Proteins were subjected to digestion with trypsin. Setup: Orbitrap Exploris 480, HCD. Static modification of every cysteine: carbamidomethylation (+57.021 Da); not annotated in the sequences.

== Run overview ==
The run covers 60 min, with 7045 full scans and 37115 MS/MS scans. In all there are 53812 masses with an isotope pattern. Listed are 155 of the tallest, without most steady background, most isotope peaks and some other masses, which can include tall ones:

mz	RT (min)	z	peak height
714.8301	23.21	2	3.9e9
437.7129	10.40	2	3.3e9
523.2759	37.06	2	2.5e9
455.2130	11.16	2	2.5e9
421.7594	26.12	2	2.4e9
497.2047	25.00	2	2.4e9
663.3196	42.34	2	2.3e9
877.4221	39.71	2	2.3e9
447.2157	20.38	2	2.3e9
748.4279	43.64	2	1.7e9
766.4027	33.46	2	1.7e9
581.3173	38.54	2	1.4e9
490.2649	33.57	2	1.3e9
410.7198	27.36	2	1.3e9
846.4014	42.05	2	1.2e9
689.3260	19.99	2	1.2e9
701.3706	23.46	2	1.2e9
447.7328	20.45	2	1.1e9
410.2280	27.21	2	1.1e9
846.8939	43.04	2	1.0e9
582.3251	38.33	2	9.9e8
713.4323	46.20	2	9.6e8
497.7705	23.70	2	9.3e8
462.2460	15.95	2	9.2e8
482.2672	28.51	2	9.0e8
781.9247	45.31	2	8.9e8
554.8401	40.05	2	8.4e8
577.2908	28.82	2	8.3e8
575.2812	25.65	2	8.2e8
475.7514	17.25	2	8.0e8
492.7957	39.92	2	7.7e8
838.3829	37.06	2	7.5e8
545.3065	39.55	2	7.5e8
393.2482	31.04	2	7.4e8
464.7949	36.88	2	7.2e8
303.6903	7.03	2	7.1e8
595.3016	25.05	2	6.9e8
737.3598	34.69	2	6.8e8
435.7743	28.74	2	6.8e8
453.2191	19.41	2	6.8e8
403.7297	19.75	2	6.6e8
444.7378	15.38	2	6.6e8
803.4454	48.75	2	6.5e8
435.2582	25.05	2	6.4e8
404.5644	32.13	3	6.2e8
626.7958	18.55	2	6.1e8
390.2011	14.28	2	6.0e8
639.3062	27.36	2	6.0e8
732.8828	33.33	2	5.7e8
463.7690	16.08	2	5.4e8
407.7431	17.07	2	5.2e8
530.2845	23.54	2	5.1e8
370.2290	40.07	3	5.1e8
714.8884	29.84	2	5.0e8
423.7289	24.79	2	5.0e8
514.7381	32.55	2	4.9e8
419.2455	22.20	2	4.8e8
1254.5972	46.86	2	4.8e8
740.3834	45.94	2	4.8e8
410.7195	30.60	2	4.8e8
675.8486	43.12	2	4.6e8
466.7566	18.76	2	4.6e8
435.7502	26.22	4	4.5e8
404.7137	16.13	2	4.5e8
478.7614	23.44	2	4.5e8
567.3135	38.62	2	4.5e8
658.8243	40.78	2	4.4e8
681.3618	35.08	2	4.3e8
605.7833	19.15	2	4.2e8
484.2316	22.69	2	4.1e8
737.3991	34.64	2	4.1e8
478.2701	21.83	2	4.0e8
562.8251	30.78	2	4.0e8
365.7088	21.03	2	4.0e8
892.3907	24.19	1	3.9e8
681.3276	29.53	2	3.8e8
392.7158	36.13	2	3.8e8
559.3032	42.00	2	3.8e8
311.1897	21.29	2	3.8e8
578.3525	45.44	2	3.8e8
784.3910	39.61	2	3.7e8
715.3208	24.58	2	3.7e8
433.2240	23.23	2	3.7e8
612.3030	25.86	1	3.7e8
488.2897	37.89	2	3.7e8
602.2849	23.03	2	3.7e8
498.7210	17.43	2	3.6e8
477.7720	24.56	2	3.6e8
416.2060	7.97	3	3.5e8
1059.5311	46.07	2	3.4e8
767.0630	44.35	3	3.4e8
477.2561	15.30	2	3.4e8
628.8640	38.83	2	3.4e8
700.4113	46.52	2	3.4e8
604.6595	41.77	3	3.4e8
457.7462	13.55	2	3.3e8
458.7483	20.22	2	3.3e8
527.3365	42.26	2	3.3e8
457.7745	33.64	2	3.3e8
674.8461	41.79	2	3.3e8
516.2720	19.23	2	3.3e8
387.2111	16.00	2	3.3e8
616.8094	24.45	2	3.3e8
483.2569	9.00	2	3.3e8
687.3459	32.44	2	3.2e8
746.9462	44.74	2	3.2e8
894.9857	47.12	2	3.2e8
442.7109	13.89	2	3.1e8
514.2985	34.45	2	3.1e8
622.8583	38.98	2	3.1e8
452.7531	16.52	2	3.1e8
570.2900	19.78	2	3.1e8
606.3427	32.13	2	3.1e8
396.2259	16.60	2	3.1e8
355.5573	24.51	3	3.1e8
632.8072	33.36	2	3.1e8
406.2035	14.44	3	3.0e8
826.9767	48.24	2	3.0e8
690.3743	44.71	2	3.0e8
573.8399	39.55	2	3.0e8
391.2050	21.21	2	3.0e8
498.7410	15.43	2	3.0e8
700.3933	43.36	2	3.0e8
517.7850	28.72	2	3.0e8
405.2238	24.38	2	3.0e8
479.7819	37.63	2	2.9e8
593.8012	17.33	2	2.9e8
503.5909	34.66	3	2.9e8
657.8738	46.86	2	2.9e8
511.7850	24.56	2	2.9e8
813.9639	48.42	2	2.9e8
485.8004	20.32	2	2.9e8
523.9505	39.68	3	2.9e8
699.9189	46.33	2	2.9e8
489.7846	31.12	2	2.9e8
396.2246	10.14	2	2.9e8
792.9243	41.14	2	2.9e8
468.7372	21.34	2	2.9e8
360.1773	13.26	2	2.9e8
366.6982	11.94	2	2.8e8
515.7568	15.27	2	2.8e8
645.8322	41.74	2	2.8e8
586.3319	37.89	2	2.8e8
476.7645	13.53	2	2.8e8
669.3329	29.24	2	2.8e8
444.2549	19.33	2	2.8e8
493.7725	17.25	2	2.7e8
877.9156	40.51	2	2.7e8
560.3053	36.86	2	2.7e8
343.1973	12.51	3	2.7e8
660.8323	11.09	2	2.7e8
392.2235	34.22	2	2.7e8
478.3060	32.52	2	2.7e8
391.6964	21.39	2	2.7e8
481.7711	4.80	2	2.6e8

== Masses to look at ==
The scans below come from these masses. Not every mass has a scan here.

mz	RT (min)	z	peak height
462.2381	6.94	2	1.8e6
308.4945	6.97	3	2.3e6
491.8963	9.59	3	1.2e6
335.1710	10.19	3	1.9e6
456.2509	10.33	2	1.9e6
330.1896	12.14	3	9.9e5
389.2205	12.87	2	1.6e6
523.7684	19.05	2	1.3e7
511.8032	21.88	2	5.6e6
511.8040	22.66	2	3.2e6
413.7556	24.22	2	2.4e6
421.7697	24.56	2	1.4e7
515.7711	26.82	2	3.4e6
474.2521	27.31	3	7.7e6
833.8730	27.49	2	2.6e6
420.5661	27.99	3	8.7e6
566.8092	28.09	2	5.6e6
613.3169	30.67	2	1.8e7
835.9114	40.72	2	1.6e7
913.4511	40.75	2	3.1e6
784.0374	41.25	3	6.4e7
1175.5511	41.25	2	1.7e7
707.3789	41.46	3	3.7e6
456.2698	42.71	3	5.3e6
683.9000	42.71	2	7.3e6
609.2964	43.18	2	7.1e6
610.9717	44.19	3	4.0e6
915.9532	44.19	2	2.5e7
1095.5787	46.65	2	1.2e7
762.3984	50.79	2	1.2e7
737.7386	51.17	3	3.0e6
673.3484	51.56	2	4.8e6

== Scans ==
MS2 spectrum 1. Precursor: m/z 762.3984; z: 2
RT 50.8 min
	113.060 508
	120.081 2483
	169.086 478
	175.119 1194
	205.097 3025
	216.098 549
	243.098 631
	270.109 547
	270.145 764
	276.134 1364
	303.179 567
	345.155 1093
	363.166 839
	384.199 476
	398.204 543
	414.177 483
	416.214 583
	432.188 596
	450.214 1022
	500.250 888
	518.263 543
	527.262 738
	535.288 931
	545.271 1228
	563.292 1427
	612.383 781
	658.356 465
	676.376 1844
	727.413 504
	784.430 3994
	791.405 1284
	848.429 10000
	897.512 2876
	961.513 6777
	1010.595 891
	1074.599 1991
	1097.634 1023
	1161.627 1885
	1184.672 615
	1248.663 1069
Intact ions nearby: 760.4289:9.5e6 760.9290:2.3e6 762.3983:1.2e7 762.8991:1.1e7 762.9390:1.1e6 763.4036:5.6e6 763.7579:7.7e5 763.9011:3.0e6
Top hit: FGASSLLGDLLM[Oxidation]QR
Confidence: 99%
Peak assignments: 848.429 [b9], 961.513 [b10], 784.430 [y7-CH4SO], 205.097 [b2], 897.512 [y8-CH4SO], 120.081 [imm(F)], 1074.599 [b11], 1161.627 [y10], 676.376 [b7], 563.292 [b6], 276.134 [b3], 791.405 [y6], 545.271 [b6-H2O], 175.119 [y1], 345.155 [b4-H2O], 1248.663 [y11], 1097.634 [y10-CH4SO], 450.214 [y3], 535.288 [a6], 1010.595 [y9-CH4SO], 363.166 [b4], 612.383 [y5-CH4SO], 1184.672 [y11-CH4SO], 432.188 [b5-H2O], 303.179 [y2], 216.098 [internal-GAS], 727.413 [y6-CH4SO], 658.356 [b7-H2O]

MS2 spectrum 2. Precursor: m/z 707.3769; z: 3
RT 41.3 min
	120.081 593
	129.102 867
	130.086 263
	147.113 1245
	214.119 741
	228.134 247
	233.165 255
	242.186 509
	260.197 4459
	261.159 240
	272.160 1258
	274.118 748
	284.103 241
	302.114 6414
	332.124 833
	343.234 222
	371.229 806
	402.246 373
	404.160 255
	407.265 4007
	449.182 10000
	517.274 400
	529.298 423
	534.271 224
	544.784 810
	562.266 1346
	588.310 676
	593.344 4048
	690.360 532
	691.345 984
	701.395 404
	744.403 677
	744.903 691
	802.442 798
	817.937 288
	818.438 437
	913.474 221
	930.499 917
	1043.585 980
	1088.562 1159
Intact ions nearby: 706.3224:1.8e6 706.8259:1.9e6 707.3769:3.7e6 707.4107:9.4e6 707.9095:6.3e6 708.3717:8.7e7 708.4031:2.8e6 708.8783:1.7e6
Top hit: INSAVFPGQQGGPLEHVVAAK selected as M+1
Confidence: 15%
Other possibilities: IN[Deamidated]SAVFPGQQGGPLEHVVAAK (10%); INSAVFPGQ[Deamidated]QGGPLEHVVAAK (5%); INSAVFPGQQ[Deamidated]GGPLEHVVAAK (5%)
Peak assignments, taking the likeliest candidate: 272.160 [y3-NH3], 147.113 [y1], 129.102 [y1-H2O], 371.229 [y4-NH3], 744.903 [y15++ iso1], 744.403 [y15++], 120.081 [imm(F)], 818.438 [y16++ iso1], 817.937 [y16++], 130.086 [y1-NH3], 228.134 [b2]

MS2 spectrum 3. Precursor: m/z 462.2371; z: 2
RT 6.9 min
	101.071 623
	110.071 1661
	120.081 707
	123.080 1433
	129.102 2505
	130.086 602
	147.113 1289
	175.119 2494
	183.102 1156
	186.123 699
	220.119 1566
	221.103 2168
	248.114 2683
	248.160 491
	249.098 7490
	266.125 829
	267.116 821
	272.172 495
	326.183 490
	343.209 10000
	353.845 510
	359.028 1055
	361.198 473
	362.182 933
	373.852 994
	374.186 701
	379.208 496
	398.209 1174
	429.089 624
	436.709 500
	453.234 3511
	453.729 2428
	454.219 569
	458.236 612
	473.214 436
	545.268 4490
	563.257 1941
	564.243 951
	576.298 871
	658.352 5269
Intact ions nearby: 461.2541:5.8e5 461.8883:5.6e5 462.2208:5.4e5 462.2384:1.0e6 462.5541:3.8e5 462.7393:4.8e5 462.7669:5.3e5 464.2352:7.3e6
Top hit: QHISDPAR
Confidence: 99%
Peak assignments: 343.209 [y3], 249.098 [b2-NH3], 658.352 [y6], 545.268 [y5], 453.234 [p-H2O++], 248.114 [b2-H2O], 175.119 [y1], 453.729 [p-NH3++], 563.257 [b5-H2O], 110.071 [imm(H)], 398.209 [y7++], 564.243 [b5-NH3], 362.182 [b3-NH3], 266.125 [b2], 101.071 [a1], 458.236 [y4], 379.208 [b3], 326.183 [y3-NH3], 361.198 [b3-H2O]

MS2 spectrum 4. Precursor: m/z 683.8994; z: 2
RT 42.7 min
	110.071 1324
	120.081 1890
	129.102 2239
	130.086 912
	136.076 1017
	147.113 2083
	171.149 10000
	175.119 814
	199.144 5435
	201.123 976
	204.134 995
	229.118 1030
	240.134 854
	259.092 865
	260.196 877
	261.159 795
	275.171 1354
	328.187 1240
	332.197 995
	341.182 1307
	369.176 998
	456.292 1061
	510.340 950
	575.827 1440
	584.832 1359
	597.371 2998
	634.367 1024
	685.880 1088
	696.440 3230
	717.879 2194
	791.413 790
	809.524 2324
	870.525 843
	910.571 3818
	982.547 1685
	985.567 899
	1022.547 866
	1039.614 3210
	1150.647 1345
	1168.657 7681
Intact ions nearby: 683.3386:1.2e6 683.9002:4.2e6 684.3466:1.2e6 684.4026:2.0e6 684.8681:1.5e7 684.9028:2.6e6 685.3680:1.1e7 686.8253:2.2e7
Top hit: VVEETLVSHLLK
Confidence: 99%
Peak assignments: 171.149 [a2], 1168.657 [y10], 199.144 [b2], 910.571 [y8], 696.440 [y6], 1039.614 [y9], 597.371 [y5], 809.524 [y7], 129.102 [y1-H2O], 147.113 [y1], 575.827 [y10-H2O++], 584.832 [y10++], 1150.647 [y10-H2O], 110.071 [imm(H)], 328.187 [b3], 229.118 [internal-VE], 634.367 [y11++], 201.123 [internal-VE-CO], 510.340 [y4], 130.086 [y1-NH3], 260.196 [y2], 259.092 [internal-EE]

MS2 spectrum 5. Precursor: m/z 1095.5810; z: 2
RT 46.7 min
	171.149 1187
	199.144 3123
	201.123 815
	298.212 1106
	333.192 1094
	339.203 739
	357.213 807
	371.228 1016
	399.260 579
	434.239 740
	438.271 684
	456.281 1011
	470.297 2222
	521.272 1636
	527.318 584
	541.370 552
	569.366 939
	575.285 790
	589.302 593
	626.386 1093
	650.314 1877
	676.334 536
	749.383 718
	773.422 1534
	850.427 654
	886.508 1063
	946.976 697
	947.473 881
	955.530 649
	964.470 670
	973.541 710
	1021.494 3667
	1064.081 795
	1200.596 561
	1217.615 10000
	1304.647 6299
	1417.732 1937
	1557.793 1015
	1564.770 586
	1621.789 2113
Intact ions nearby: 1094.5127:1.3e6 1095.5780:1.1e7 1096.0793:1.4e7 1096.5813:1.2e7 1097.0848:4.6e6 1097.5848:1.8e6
Top hit: VVVTGLGM[Oxidation]LSPVGNTVESTWK
Confidence: 99%
Peak assignments: 1217.615 [y11], 1304.647 [y12], 1021.494 [y9], 199.144 [b2], 1621.789 [y15], 1417.732 [y13], 650.314 [y5], 521.272 [y4], 773.422 [b8], 171.149 [a2], 298.212 [b3], 333.192 [y2], 626.386 [b7], 886.508 [b9], 371.228 [internal-VTGL], 1557.793 [y15-CH4SO], 456.281 [b5], 569.366 [b6], 947.473 [y18++ iso1], 201.123 [internal-VT], 357.213 [internal-VVTG], 434.239 [y3], 749.383 [y6], 973.541 [b10], 946.976 [y18++], 438.271 [b5-H2O], 964.470 [y8], 850.427 [y7], 955.530 [b10-H2O], 1564.770 [y14], 399.260 [b4], 1200.596 [y11-NH3], 541.370 [a6]

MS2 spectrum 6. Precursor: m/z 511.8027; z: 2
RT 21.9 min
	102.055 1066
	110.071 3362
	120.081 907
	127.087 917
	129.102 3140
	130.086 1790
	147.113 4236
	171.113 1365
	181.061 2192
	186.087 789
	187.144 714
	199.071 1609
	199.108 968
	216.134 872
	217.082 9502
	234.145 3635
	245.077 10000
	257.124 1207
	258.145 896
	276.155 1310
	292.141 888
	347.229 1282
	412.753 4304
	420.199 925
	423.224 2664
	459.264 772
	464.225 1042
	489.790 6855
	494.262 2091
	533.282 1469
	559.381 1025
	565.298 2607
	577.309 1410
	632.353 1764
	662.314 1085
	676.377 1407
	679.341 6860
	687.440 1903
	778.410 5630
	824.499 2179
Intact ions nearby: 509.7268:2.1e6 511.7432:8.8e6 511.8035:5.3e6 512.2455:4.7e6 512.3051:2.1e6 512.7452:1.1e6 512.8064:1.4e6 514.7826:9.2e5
Top hit: [Delta:H(2)C(2)]-TAHQLVLSK
Confidence: 65%
Peak assignments: 412.753 [y7++], 147.113 [y1], 234.145 [y2], 110.071 [imm(H)], 129.102 [y1-H2O], 824.499 [y7], 687.440 [y6], 130.086 [y1-NH3], 577.309 [b5], 676.377 [b6], 171.113 [a2], 347.229 [y3], 464.225 [b4], 559.381 [y5], 199.108 [b2], 216.134 [y2-H2O]

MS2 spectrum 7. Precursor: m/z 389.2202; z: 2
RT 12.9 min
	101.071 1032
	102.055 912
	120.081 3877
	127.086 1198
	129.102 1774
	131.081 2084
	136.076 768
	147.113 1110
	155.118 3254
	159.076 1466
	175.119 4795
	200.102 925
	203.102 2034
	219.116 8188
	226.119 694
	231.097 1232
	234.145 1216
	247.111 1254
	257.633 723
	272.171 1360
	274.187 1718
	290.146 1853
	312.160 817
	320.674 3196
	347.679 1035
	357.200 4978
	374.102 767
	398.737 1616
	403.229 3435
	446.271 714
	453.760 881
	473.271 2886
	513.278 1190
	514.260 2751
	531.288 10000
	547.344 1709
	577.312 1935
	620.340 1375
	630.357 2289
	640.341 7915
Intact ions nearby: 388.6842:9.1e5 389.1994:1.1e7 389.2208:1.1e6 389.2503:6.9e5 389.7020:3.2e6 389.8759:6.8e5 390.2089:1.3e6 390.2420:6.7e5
Top hit: TELTVSK
Confidence: 50%
Peak assignments: 203.102 [a2], 129.102 [y1-H2O], 547.344 [y5], 231.097 [b2], 234.145 [y2], 147.113 [y1], 102.055 [imm(E)]

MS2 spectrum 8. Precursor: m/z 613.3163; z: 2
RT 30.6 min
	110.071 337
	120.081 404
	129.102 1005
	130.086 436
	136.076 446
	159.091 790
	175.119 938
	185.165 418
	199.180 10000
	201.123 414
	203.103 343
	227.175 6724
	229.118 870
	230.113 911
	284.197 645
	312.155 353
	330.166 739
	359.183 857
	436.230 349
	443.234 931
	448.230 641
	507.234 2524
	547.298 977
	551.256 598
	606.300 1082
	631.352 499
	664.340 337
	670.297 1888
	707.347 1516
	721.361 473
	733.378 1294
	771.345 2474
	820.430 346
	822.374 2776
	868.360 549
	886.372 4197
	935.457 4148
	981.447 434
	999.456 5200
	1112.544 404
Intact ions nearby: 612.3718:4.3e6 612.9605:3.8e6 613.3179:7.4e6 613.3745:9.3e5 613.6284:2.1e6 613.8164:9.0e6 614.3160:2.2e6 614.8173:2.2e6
Top hit: IIIDTYGGM[Oxidation]AR
Confidence: 99%
Peak assignments: 199.180 [a2], 227.175 [b2], 999.456 [y9], 886.372 [y8], 935.457 [y9-CH4SO], 822.374 [y8-CH4SO], 507.234 [y5], 771.345 [y7], 670.297 [y6], 707.347 [y7-CH4SO], 606.300 [y6-CH4SO], 175.119 [y1], 443.234 [y5-CH4SO], 229.118 [internal-ID], 330.166 [internal-IDT], 868.360 [y8-H2O], 136.076 [imm(Y)], 981.447 [y9-H2O], 201.123 [internal-ID-CO], 1112.544 [y10], 312.155 [internal-IDT-H2O]

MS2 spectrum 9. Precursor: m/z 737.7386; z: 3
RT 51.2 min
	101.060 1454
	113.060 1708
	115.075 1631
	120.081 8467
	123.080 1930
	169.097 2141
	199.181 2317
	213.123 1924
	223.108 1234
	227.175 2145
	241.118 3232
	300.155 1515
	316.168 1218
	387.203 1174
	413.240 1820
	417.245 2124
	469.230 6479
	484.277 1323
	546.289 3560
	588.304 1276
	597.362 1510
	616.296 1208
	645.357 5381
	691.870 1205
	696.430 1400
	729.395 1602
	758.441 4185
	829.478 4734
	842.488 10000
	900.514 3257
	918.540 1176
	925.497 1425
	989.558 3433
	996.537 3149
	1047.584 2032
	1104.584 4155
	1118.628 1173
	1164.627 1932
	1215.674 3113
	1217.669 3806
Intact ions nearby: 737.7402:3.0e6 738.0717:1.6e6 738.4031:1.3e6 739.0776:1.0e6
Top hit: ILADLAVNDAPAFAALVEAAQK
Confidence: 99%
Peak assignments: 120.081 [imm(F)], 645.357 [y6], 829.478 [y8], 758.441 [y7], 546.289 [y5], 900.514 [y9], 996.537 [b10], 1215.674 [y12], 199.181 [a2], 227.175 [b2], 169.097 [internal-AP], 417.245 [y4], 1047.584 [y10], 1164.627 [b12], 413.240 [b4], 300.155 [internal-LAD], 597.362 [b6], 925.497 [b9], 696.430 [b7], 316.168 [internal-PAF], 387.203 [internal-APAF], 1118.628 [y11]

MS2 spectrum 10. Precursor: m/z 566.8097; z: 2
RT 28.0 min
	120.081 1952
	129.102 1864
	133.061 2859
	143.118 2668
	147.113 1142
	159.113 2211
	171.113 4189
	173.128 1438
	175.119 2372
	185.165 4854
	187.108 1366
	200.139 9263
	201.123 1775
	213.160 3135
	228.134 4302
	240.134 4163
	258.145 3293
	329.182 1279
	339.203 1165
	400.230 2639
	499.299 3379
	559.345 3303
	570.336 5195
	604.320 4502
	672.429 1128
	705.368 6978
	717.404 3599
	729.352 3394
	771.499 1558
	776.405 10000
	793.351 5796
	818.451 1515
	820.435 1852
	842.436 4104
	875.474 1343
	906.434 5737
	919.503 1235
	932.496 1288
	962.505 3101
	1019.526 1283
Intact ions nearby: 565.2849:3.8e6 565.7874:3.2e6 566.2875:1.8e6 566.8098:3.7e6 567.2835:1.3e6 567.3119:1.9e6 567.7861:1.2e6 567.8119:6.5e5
Top hit: VASVATGFPAGR
Confidence: 99%
Peak assignments: 776.405 [y8], 705.368 [y7], 604.320 [y6], 171.113 [b2], 240.134 [b3-H2O], 258.145 [b3], 962.505 [y10], 143.118 [a2], 400.230 [y4], 175.119 [y1], 120.081 [imm(F)], 875.474 [y9], 329.182 [internal-ASVA], 339.203 [b4-H2O]

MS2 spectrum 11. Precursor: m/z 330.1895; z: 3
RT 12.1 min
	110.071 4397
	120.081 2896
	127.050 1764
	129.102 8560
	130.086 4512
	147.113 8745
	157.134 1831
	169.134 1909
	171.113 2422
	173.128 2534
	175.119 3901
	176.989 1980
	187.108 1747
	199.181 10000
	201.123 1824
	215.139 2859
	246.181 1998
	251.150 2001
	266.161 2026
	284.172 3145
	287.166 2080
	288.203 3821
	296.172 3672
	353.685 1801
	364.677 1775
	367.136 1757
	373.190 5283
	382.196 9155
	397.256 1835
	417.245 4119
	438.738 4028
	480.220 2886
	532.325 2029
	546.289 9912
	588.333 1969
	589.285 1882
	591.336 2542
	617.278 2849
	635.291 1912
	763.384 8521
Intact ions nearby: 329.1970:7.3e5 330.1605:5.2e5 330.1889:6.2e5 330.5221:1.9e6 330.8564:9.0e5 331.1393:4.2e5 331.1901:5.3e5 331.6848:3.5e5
Top hit: no confident match

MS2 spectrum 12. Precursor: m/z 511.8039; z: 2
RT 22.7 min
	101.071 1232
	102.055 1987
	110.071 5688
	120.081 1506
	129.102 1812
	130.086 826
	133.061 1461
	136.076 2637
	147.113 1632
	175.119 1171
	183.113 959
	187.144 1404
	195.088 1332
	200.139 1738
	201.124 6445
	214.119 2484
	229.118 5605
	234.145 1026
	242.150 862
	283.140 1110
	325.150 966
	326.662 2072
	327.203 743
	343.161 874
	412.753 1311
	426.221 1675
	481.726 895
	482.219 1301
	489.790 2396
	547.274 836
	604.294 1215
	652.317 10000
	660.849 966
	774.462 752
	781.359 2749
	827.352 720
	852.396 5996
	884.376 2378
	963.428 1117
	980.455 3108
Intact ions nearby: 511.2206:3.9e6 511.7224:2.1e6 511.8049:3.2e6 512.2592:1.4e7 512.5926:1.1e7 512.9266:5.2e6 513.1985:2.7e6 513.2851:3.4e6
Top hit: [Delta:H(2)C(2)]-TAHQLVLSK
Confidence: 30%
Peak assignments: 110.071 [imm(H)], 129.102 [y1-H2O], 147.113 [y1], 412.753 [y7++], 101.071 [imm(Q)], 234.145 [y2], 130.086 [y1-NH3]

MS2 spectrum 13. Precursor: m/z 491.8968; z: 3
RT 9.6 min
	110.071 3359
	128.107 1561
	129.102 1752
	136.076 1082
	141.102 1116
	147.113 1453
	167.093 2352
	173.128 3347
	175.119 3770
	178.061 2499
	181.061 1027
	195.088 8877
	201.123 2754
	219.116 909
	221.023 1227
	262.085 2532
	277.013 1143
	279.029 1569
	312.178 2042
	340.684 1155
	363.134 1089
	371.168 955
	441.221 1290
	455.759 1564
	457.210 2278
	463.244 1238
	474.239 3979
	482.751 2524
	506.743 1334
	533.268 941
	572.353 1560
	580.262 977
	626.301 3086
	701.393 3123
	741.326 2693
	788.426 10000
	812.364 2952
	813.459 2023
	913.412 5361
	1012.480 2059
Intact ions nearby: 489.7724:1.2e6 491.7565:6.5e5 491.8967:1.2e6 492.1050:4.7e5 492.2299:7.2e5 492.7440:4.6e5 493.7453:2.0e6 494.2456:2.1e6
Top hit: VTNM[Oxidation]VTADGQEHR
Confidence: 99%
Peak assignments: 913.412 [y8], 175.119 [y1], 110.071 [imm(H)], 173.128 [a2], 626.301 [y5], 812.364 [y7], 201.123 [b2], 741.326 [y6], 457.210 [y8++], 1012.480 [y9], 312.178 [y2], 506.743 [y9++], 441.221 [y3], 363.134 [internal-TNM[Oxidation]], 580.262 [y10++], 371.168 [y6++]

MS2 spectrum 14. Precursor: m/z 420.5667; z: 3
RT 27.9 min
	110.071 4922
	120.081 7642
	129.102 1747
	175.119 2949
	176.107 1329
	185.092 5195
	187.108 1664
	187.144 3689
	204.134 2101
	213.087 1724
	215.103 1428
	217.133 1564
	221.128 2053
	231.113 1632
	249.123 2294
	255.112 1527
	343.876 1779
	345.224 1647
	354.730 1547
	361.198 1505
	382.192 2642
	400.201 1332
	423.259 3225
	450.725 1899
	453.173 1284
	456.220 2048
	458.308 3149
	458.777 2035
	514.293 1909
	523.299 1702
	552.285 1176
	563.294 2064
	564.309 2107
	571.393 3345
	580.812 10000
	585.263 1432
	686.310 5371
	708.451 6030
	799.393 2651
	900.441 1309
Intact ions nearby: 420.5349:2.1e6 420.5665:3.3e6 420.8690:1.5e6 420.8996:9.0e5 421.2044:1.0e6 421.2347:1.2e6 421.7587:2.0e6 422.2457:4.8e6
Top hit: VDEAHHILGLR
Confidence: 99%
Peak assignments: 580.812 [y10++], 708.451 [y6], 110.071 [imm(H)], 571.393 [y5], 423.259 [y7++], 458.308 [y4], 175.119 [y1], 458.777 [y8++], 514.293 [y9-H2O++], 523.299 [y9++], 187.108 [a2], 345.224 [y3], 354.730 [y6++], 215.103 [b2], 453.173 [internal-DEAH]
Likely co-fragmented peptide: DPFTLTEHDGK, 3+, precursor 420.53. Ions: 204.134 [y2], 213.087 [b2], 456.220 [y4], 585.263 [y5], 686.310 [y6], 799.393 [y7], 900.441 [y8]

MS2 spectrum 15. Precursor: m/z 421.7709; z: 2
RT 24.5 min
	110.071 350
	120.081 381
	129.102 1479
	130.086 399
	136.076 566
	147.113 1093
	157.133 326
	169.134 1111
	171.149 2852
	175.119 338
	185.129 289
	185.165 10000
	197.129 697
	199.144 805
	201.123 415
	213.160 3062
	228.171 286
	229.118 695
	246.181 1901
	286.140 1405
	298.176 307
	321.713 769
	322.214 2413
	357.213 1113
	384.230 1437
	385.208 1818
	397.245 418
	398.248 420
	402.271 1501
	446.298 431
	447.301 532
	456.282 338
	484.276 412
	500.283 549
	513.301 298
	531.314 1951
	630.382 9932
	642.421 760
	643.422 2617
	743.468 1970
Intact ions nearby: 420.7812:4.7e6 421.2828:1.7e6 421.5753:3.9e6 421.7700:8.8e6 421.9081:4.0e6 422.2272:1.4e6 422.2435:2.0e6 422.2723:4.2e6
Top hit: VIVEGVVK
Confidence: 99%
Peak assignments: 185.165 [a2], 630.382 [y6], 213.160 [b2], 171.149 [internal-VV-CO], 743.468 [y7], 531.314 [y5], 246.181 [y2], 385.208 [internal-VEGV], 402.271 [y4], 129.102 [y1-H2O], 286.140 [internal-VEG], 147.113 [y1], 199.144 [internal-VV], 229.118 [internal-VE], 201.123 [internal-VE-CO], 130.086 [y1-NH3], 513.301 [y5-H2O], 228.171 [y2-H2O]

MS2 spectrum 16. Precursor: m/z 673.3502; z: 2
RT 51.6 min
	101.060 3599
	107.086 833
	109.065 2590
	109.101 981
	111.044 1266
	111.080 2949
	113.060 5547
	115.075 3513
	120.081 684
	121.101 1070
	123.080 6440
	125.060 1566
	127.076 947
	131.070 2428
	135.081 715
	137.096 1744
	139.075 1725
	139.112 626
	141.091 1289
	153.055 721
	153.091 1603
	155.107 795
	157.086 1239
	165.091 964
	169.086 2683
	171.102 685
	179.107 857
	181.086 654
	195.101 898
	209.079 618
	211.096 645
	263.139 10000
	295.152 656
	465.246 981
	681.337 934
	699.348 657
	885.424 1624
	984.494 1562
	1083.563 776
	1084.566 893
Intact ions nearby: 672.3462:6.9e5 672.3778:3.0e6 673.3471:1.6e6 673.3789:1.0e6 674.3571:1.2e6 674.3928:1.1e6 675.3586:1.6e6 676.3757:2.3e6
Top hit: DVIHSFWVVPF
Confidence: 99%
Peak assignments: 263.139 [y2], 885.424 [b7], 984.494 [b8], 465.246 [b4], 681.337 [b6-H2O], 1084.566 [b9 iso1], 1083.563 [b9], 120.081 [imm(F)], 699.348 [b6]

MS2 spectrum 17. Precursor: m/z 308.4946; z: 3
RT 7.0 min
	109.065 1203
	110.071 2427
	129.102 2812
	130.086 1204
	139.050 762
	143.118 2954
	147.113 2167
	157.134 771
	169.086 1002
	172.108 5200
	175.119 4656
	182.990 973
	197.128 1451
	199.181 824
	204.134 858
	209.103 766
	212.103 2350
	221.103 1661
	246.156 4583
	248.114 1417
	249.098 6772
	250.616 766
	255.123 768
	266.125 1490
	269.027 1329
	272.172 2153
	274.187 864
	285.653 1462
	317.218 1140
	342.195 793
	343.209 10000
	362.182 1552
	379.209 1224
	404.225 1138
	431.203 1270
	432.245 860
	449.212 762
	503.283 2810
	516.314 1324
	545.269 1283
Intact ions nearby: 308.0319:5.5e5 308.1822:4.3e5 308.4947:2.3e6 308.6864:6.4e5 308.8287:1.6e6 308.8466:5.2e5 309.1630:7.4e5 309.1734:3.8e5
Same neutral mass as scan 3, at another charge and at about the same time. The peaks in common include scan 3's b2, b3, y1, y3 and y5.
Top hit: QHISDPAR
Confidence: 99%
Peak assignments: 343.209 [y3], 249.098 [b2-NH3], 172.108 [y3++], 175.119 [y1], 246.156 [y2], 110.071 [imm(H)], 362.182 [b3-NH3], 266.125 [b2], 248.114 [b2-H2O], 545.269 [y5], 379.209 [b3], 449.212 [b4-NH3]

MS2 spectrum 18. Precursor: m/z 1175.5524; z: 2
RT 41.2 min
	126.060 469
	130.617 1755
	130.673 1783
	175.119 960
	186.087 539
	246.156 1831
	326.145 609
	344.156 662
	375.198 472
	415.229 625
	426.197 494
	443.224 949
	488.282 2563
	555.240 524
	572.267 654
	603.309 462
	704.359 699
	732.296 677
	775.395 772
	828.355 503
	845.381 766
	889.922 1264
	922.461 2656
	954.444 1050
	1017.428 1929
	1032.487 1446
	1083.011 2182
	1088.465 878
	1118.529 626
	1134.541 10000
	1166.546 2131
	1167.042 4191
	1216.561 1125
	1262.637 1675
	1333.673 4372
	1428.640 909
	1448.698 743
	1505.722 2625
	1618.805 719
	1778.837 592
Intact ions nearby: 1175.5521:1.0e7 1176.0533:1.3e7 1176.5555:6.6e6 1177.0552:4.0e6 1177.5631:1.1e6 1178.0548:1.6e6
Top hit: NATGVECLGDAKPDFATDLEAR
Confidence: 99%
Peak assignments: 1134.541 [y10], 1333.673 [y12], 1167.042 [p-NH3++], 922.461 [y8], 1505.722 [y14], 488.282 [y4], 1083.011 [y20++], 1166.546 [p-H2O++], 1017.428 [b10], 246.156 [y2], 1262.637 [y11], 1032.487 [y19++], 889.922 [y16++], 1216.561 [b12], 954.444 [y17++], 175.119 [y1], 443.224 [b5], 1428.640 [b14], 1088.465 [b11], 775.395 [y7], 845.381 [b8], 1448.698 [y13], 1618.805 [y15], 704.359 [y6], 732.296 [b7], 344.156 [b4], 572.267 [b6], 1118.529 [y21++], 415.229 [a5], 326.145 [b4-H2O], 1778.837 [y16], 186.087 [b2], 555.240 [b6-NH3], 828.355 [b8-NH3], 426.197 [b5-NH3], 375.198 [y3], 603.309 [y5]

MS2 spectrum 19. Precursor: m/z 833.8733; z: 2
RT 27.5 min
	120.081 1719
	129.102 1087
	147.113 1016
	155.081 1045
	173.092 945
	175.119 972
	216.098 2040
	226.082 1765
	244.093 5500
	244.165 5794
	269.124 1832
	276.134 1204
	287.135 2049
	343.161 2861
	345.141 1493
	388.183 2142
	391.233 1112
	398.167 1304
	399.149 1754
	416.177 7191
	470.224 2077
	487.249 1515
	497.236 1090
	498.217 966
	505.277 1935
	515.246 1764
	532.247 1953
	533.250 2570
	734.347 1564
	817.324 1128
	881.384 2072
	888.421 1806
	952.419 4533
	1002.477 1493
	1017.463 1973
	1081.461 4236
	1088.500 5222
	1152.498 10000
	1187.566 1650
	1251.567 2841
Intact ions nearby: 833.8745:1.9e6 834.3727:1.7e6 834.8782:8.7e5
Top hit: ATNEVAEAM[Oxidation]NDNFPK
Confidence: 99%
Peak assignments: 1152.498 [y10], 416.177 [b4], 244.165 [y2], 244.093 [internal-NE], 1088.500 [y10-CH4SO], 952.419 [y8], 1081.461 [y9], 343.161 [internal-NEV], 1251.567 [y11], 388.183 [a4], 881.384 [y7], 287.135 [b3], 216.098 [internal-TN], 1017.463 [y9-CH4SO], 505.277 [y4], 269.124 [b3-H2O], 888.421 [y8-CH4SO], 226.082 [internal-NE-H2O], 515.246 [b5], 399.149 [b4-NH3], 120.081 [imm(F)], 1187.566 [y11-CH4SO], 734.347 [y6], 487.249 [a5], 345.141 [internal-TNE], 398.167 [b4-H2O], 391.233 [y3], 497.236 [b5-H2O], 129.102 [y1-H2O], 155.081 [b2-H2O], 147.113 [y1], 498.217 [b5-NH3], 173.092 [b2]

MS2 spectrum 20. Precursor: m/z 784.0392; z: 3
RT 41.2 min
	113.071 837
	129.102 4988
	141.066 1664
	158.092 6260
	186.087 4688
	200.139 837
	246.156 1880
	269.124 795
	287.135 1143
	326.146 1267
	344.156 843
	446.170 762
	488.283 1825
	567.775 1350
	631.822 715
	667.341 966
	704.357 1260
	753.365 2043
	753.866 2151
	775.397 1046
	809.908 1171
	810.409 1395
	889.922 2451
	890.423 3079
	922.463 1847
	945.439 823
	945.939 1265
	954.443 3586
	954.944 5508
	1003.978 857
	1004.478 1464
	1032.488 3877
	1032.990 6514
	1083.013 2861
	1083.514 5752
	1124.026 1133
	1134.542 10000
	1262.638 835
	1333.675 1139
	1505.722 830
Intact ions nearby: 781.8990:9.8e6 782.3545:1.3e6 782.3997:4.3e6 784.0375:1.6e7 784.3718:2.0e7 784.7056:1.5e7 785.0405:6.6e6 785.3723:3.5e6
The same neutral mass as scan 18, at another charge and at about the same time. The peaks in common include scan 18's y10, y11, y12, y14, y16++, y17++, y19++ and y20++.
Top hit: NATGVECLGDAKPDFATDLEAR
Confidence: 99%
Peak assignments: 1134.542 [y10], 1032.990 [y19++ iso1], 158.092 [a2], 1083.514 [y20++ iso1], 954.944 [y17++ iso1], 186.087 [b2], 1032.488 [y19++], 954.443 [y17++], 890.423 [y16++ iso1], 1083.013 [y20++], 889.922 [y16++], 753.866 [y14++ iso1], 753.365 [y14++], 246.156 [y2], 922.463 [y8], 488.283 [y4], 1004.478 [y18++ iso1], 810.409 [y15++ iso1], 567.775 [y10++], 326.146 [b4-H2O], 945.939 [y17-NH3++], 704.357 [y6], 809.908 [y15++], 287.135 [b3], 1333.675 [y12], 775.397 [y7], 667.341 [y12++], 1003.978 [y18++], 344.156 [b4], 200.139 [internal-AK], 1262.638 [y11], 1505.722 [y14], 945.439 [y17-H2O++], 269.124 [b3-H2O], 446.170 [internal-GVEC], 631.822 [y11++]

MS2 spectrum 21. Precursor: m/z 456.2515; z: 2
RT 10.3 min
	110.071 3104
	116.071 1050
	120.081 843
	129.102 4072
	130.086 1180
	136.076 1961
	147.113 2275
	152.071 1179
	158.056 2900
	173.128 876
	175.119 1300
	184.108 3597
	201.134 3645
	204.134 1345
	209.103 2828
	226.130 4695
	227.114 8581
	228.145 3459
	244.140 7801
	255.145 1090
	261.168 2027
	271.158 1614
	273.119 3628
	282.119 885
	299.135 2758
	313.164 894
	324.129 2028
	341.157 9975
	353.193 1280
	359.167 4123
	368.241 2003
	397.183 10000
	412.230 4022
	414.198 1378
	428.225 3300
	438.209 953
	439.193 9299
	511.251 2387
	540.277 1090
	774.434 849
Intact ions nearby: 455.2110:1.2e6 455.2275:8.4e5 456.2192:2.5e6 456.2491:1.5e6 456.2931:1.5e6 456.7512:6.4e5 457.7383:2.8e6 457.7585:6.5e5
Top hit: HGQ[Deamidated]VVSVGK
Confidence: 70%
Peak assignments: 129.102 [y1-H2O], 110.071 [imm(H)], 147.113 [y1], 324.129 [b3], 204.134 [y2], 130.086 [y1-NH3], 774.434 [y8]

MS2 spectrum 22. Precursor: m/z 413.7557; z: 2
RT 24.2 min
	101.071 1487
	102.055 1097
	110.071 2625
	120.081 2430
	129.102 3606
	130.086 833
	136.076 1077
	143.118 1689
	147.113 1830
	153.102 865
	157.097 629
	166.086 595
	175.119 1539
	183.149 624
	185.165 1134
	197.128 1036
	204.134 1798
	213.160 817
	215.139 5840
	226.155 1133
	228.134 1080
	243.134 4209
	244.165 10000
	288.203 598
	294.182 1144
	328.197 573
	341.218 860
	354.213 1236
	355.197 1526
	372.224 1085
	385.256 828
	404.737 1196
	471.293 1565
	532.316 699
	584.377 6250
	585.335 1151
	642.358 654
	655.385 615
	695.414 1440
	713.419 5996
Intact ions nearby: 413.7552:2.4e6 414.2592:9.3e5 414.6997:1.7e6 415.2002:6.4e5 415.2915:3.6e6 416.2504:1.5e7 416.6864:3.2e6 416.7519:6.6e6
Top hit: IELVQPK
Confidence: 99%
Peak assignments: 244.165 [y2], 584.377 [y5], 713.419 [y6], 215.139 [a2], 243.134 [b2], 129.102 [y1-H2O], 147.113 [y1], 471.293 [y4], 355.197 [y3-NH3], 101.071 [imm(Q)], 695.414 [y6-H2O], 354.213 [y3-H2O], 185.165 [internal-LV-CO], 226.155 [y2-H2O], 102.055 [imm(E)], 372.224 [y3], 228.134 [internal-VQ], 341.218 [internal-LVQ], 130.086 [y1-NH3], 213.160 [internal-LV]

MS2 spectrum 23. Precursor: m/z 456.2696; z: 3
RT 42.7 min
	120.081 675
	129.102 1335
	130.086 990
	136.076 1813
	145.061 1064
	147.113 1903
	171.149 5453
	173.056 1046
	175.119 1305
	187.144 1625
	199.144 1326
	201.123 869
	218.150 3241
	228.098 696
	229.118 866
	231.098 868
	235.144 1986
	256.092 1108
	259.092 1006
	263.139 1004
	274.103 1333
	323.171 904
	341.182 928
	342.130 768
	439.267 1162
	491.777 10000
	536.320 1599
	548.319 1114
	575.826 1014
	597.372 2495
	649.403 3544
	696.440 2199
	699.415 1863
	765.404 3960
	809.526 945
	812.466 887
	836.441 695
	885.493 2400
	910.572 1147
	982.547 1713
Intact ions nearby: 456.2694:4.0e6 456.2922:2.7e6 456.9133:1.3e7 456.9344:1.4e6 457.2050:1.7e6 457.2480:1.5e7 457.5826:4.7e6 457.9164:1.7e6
Same neutral mass as scan 4, at another charge and at about the same time. Recurring here: scan 4's b2, y1, y5, y6, y7 and y8.
Top hit: VVEETLVSHLLK
Confidence: 99%
Peak assignments: 171.149 [a2], 597.372 [y5], 696.440 [y6], 147.113 [y1], 187.144 [y3++], 129.102 [y1-H2O], 199.144 [b2], 910.572 [y8], 575.826 [y10-H2O++], 130.086 [y1-NH3], 809.526 [y7]

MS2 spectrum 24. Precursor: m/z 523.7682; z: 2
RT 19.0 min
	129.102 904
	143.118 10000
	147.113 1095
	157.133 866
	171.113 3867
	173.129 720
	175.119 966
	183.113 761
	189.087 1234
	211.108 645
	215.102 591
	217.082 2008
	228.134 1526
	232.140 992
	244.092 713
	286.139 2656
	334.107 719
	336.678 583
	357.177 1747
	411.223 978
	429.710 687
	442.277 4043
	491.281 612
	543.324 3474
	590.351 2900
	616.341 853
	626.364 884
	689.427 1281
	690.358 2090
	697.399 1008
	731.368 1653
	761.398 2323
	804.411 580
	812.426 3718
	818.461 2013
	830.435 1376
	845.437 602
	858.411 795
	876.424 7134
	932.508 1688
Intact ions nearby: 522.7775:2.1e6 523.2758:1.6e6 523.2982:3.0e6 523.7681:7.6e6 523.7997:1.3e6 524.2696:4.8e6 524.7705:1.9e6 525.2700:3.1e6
Top hit: AVDAM[Oxidation]TPIGR
Confidence: 99%
Peak assignments: 143.118 [a2], 876.424 [y8], 442.277 [y4], 171.113 [b2], 812.426 [y8-CH4SO], 543.324 [y5], 286.139 [b3], 761.398 [y7], 690.358 [y6], 357.177 [b4], 697.399 [y7-CH4SO], 232.140 [y2], 175.119 [y1], 626.364 [y6-CH4SO], 858.411 [y8-H2O], 334.107 [internal-DAM[Oxidation]], 429.710 [y8-H2O++], 215.102 [internal-VD], 336.678 [y6-H2O++]

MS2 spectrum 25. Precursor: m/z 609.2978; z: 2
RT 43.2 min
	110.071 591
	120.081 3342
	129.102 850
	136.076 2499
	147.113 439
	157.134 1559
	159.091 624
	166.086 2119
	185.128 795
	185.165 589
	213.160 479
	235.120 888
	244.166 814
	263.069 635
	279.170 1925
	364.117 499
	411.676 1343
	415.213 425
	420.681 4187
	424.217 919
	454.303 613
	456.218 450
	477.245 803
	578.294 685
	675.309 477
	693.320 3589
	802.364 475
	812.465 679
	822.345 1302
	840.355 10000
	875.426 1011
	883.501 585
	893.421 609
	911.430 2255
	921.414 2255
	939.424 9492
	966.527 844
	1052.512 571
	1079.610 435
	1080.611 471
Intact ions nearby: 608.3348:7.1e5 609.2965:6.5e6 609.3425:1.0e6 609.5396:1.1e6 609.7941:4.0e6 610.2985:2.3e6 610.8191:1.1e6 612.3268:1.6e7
Top hit: HPELTDM[Oxidation]VIF
Confidence: 99%
Peak assignments: 840.355 [b7], 939.424 [b8], 420.681 [b7++], 693.320 [b6], 120.081 [imm(F)], 911.430 [a8], 921.414 [b8-H2O], 166.086 [y1], 279.170 [y2], 411.676 [b7-H2O++], 822.345 [b7-H2O], 875.426 [b8-CH4SO], 235.120 [b2], 477.245 [b4], 578.294 [b5], 263.069 [internal-DM[Oxidation]], 110.071 [imm(H)], 185.165 [internal-VI-CO], 1052.512 [b9], 364.117 [internal-TDM[Oxidation]], 213.160 [internal-VI], 675.309 [b6-H2O]

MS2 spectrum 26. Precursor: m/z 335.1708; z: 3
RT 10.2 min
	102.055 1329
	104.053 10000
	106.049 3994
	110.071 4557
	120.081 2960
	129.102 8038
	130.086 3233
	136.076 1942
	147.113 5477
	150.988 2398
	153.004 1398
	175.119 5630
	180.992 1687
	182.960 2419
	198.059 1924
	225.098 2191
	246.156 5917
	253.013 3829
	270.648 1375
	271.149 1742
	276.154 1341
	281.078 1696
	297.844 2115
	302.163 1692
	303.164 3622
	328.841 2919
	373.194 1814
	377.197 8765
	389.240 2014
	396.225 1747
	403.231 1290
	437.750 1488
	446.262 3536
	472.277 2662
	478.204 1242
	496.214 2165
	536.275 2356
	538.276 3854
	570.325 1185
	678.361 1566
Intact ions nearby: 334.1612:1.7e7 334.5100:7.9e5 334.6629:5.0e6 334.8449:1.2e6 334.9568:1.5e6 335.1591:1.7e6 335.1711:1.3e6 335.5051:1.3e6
Top hit: TSHTSIMAR
Confidence: 99%
Peak assignments: 104.053 [imm(M)], 377.197 [y3], 246.156 [y2], 175.119 [y1], 110.071 [imm(H)], 496.214 [b5-H2O], 678.361 [y6]

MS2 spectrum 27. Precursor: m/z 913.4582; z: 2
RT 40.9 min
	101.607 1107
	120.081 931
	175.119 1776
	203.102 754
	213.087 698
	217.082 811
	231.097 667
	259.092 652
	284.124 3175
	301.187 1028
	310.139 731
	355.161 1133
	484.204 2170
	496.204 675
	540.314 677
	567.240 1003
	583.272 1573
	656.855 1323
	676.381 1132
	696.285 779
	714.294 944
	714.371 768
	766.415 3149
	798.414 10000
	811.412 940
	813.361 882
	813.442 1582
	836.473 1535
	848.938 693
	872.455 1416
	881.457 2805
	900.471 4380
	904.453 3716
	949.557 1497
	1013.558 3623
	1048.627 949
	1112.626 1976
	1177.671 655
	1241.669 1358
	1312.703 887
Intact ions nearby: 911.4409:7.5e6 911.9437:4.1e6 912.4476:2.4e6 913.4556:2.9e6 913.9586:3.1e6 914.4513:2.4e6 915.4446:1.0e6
Top hit: ETPADAEVISHQLM[Oxidation]LR
Confidence: 99%
Peak assignments: 798.414 [y14++], 900.471 [y7], 904.453 [p-H2O++], 1013.558 [y8], 284.124 [internal-PAD], 766.415 [y14-CH4SO++], 881.457 [p-CH4SO++], 484.204 [internal-PADAE], 1112.626 [y9], 175.119 [y1], 813.442 [y6], 583.272 [internal-PADAEV], 836.473 [y7-CH4SO], 949.557 [y8-CH4SO], 1241.669 [y10], 656.855 [y11++], 355.161 [internal-PADA], 676.381 [y5], 567.240 [b6-H2O], 1048.627 [y9-CH4SO], 714.294 [b7], 1312.703 [y11], 813.361 [b8], 696.285 [b7-H2O], 714.371 [y12++], 203.102 [a2], 310.139 [b3-H2O], 213.087 [b2-H2O], 848.938 [y15++], 496.204 [b5-H2O], 231.097 [b2], 1177.671 [y10-CH4SO]

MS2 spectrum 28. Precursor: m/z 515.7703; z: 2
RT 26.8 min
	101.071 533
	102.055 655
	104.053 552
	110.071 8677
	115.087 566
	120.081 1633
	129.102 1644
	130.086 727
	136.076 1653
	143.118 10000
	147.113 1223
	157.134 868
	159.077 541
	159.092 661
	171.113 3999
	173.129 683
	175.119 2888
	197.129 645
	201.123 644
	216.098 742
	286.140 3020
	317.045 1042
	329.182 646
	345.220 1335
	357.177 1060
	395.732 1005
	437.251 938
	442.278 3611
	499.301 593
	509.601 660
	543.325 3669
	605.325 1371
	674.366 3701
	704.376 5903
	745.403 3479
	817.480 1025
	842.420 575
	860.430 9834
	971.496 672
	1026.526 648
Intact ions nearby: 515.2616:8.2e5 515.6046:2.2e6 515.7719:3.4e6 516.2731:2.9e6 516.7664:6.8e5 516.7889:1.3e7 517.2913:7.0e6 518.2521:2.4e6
Relative to scan 24, this peptide measures about 16.00 Da lighter. The peaks in common include scan 24's b2, b3, b4, y1, y4 and y5. Shifted by that mass: that scan's y6 to 674.366, y7 to 745.403, y8 to 860.430.
Top hit: AVDAMTPIGR
Confidence: 99%
Peak assignments: 143.118 [a2], 860.430 [y8], 171.113 [b2], 674.366 [y6], 543.325 [y5], 442.278 [y4], 745.403 [y7], 286.140 [b3], 175.119 [y1], 345.220 [y3], 357.177 [b4], 329.182 [a4], 842.420 [y8-H2O], 104.053 [imm(M)]

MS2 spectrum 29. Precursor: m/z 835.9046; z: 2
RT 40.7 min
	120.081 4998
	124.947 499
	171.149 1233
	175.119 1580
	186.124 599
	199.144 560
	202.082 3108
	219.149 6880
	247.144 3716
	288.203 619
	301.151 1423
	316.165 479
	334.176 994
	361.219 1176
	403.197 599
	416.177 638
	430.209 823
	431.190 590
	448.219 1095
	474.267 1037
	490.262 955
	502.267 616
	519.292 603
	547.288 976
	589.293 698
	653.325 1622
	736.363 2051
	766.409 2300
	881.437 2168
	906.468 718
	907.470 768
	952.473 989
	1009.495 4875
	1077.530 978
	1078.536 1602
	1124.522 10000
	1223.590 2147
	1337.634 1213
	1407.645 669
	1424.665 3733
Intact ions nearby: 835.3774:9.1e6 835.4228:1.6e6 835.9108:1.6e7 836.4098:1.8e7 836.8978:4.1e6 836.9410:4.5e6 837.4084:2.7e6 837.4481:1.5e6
Top hit: FVSNVDGADLYESVR
Confidence: 99%
Peak assignments: 1124.522 [y10], 219.149 [a2], 120.081 [imm(F)], 1009.495 [y9], 1424.665 [y13], 247.144 [b2], 202.082 [internal-SN], 766.409 [y6], 881.437 [y7], 1223.590 [y11], 653.325 [y5], 175.119 [y1], 301.151 [internal-VSN], 1337.634 [y12], 361.219 [y3], 448.219 [b4], 334.176 [b3], 952.473 [y8], 547.288 [b5], 490.262 [y4], 430.209 [b4-H2O], 1407.645 [y13-NH3], 416.177 [internal-SNVD], 519.292 [a5], 431.190 [b4-NH3], 316.165 [b3-H2O]

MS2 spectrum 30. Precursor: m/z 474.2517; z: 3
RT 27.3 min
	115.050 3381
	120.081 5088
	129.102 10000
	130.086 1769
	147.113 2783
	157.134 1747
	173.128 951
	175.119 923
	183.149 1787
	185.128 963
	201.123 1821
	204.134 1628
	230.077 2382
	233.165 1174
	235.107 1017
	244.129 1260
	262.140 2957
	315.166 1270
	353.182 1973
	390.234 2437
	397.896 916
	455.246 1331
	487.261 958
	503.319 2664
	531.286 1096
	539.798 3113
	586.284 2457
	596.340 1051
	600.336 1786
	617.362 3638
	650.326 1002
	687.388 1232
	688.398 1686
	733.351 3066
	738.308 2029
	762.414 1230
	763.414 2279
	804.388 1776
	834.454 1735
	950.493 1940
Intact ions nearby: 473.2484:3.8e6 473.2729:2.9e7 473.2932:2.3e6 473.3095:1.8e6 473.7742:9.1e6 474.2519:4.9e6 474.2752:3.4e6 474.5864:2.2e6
Top hit: GGDIKDFANLKDK
Confidence: 99%
Peak assignments: 129.102 [y1-H2O], 120.081 [imm(F)], 617.362 [y5], 115.050 [b2], 539.798 [y9++], 733.351 [b7], 262.140 [y2], 147.113 [y1], 503.319 [y4], 586.284 [b6], 390.234 [y3], 230.077 [b3], 950.493 [y8], 600.336 [y5-NH3], 804.388 [b8], 130.086 [y1-NH3], 688.398 [y6], 455.246 [y12+++], 244.129 [y2-H2O], 531.286 [y9-NH3++], 596.340 [y10++], 397.896 [y10+++]

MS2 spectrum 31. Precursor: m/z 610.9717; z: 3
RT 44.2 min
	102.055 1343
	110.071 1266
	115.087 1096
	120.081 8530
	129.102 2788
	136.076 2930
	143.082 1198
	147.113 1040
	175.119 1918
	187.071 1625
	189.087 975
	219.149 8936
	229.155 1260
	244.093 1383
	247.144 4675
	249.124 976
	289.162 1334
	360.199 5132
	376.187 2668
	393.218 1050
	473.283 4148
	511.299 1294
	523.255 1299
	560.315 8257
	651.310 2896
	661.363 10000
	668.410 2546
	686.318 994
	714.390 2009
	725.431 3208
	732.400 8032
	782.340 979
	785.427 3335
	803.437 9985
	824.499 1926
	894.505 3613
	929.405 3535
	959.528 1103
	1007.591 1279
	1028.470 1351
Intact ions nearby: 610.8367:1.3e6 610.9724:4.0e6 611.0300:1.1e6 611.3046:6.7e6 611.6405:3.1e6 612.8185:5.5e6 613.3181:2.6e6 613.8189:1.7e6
Top hit: FVEFYGEGVAATSLANR
Confidence: 99%
Peak assignments: 661.363 [y6], 803.437 [y8], 219.149 [a2], 120.081 [imm(F)], 560.315 [y5], 732.400 [y7], 360.199 [y3], 247.144 [b2], 473.283 [y4], 929.405 [b8], 785.427 [y8-H2O], 136.076 [imm(Y)], 376.187 [b3], 714.390 [y7-H2O], 175.119 [y1], 187.071 [internal-GE], 244.093 [internal-GEG], 1028.470 [b9], 102.055 [imm(E)], 289.162 [y2], 523.255 [b4], 143.082 [internal-AA], 959.528 [y10], 115.087 [internal-AA-CO], 393.218 [y8-H2O++], 686.318 [b5], 189.087 [internal-TS]

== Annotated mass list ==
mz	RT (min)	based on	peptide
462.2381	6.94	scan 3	QHISDPAR
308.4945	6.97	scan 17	QHISDPAR
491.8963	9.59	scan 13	VTNM[Oxidation]VTADGQEHR
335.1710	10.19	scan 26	TSHTSIMAR
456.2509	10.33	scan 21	HGQ[Deamidated]VVSVGK (uncertain)
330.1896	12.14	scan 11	no label
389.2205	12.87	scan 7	TELTVSK (uncertain)
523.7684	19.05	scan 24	AVDAM[Oxidation]TPIGR
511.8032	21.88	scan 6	[Delta:H(2)C(2)]-TAHQLVLSK (uncertain)
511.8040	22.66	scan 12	[Delta:H(2)C(2)]-TAHQLVLSK (only a guess)
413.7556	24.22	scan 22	IELVQPK
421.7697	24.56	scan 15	VIVEGVVK
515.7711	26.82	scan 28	AVDAMTPIGR
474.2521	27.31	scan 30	GGDIKDFANLKDK
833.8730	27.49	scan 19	ATNEVAEAM[Oxidation]NDNFPK
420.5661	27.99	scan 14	VDEAHHILGLR
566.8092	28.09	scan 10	VASVATGFPAGR
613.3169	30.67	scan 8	IIIDTYGGM[Oxidation]AR
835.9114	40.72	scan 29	FVSNVDGADLYESVR
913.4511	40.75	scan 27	ETPADAEVISHQLM[Oxidation]LR
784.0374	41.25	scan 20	NATGVECLGDAKPDFATDLEAR
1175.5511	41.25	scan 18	NATGVECLGDAKPDFATDLEAR
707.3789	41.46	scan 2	INSAVFPGQQGGPLEHVVAAK selected as M+1 (only a guess)
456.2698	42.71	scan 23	VVEETLVSHLLK
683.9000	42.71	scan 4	VVEETLVSHLLK
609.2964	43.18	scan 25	HPELTDM[Oxidation]VIF
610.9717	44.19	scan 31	FVEFYGEGVAATSLANR
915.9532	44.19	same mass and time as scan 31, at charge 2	FVEFYGEGVAATSLANR
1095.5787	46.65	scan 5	VVVTGLGM[Oxidation]LSPVGNTVESTWK
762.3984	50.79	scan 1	FGASSLLGDLLM[Oxidation]QR
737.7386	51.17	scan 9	ILADLAVNDAPAFAALVEAAQK
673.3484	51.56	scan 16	DVIHSFWVVPF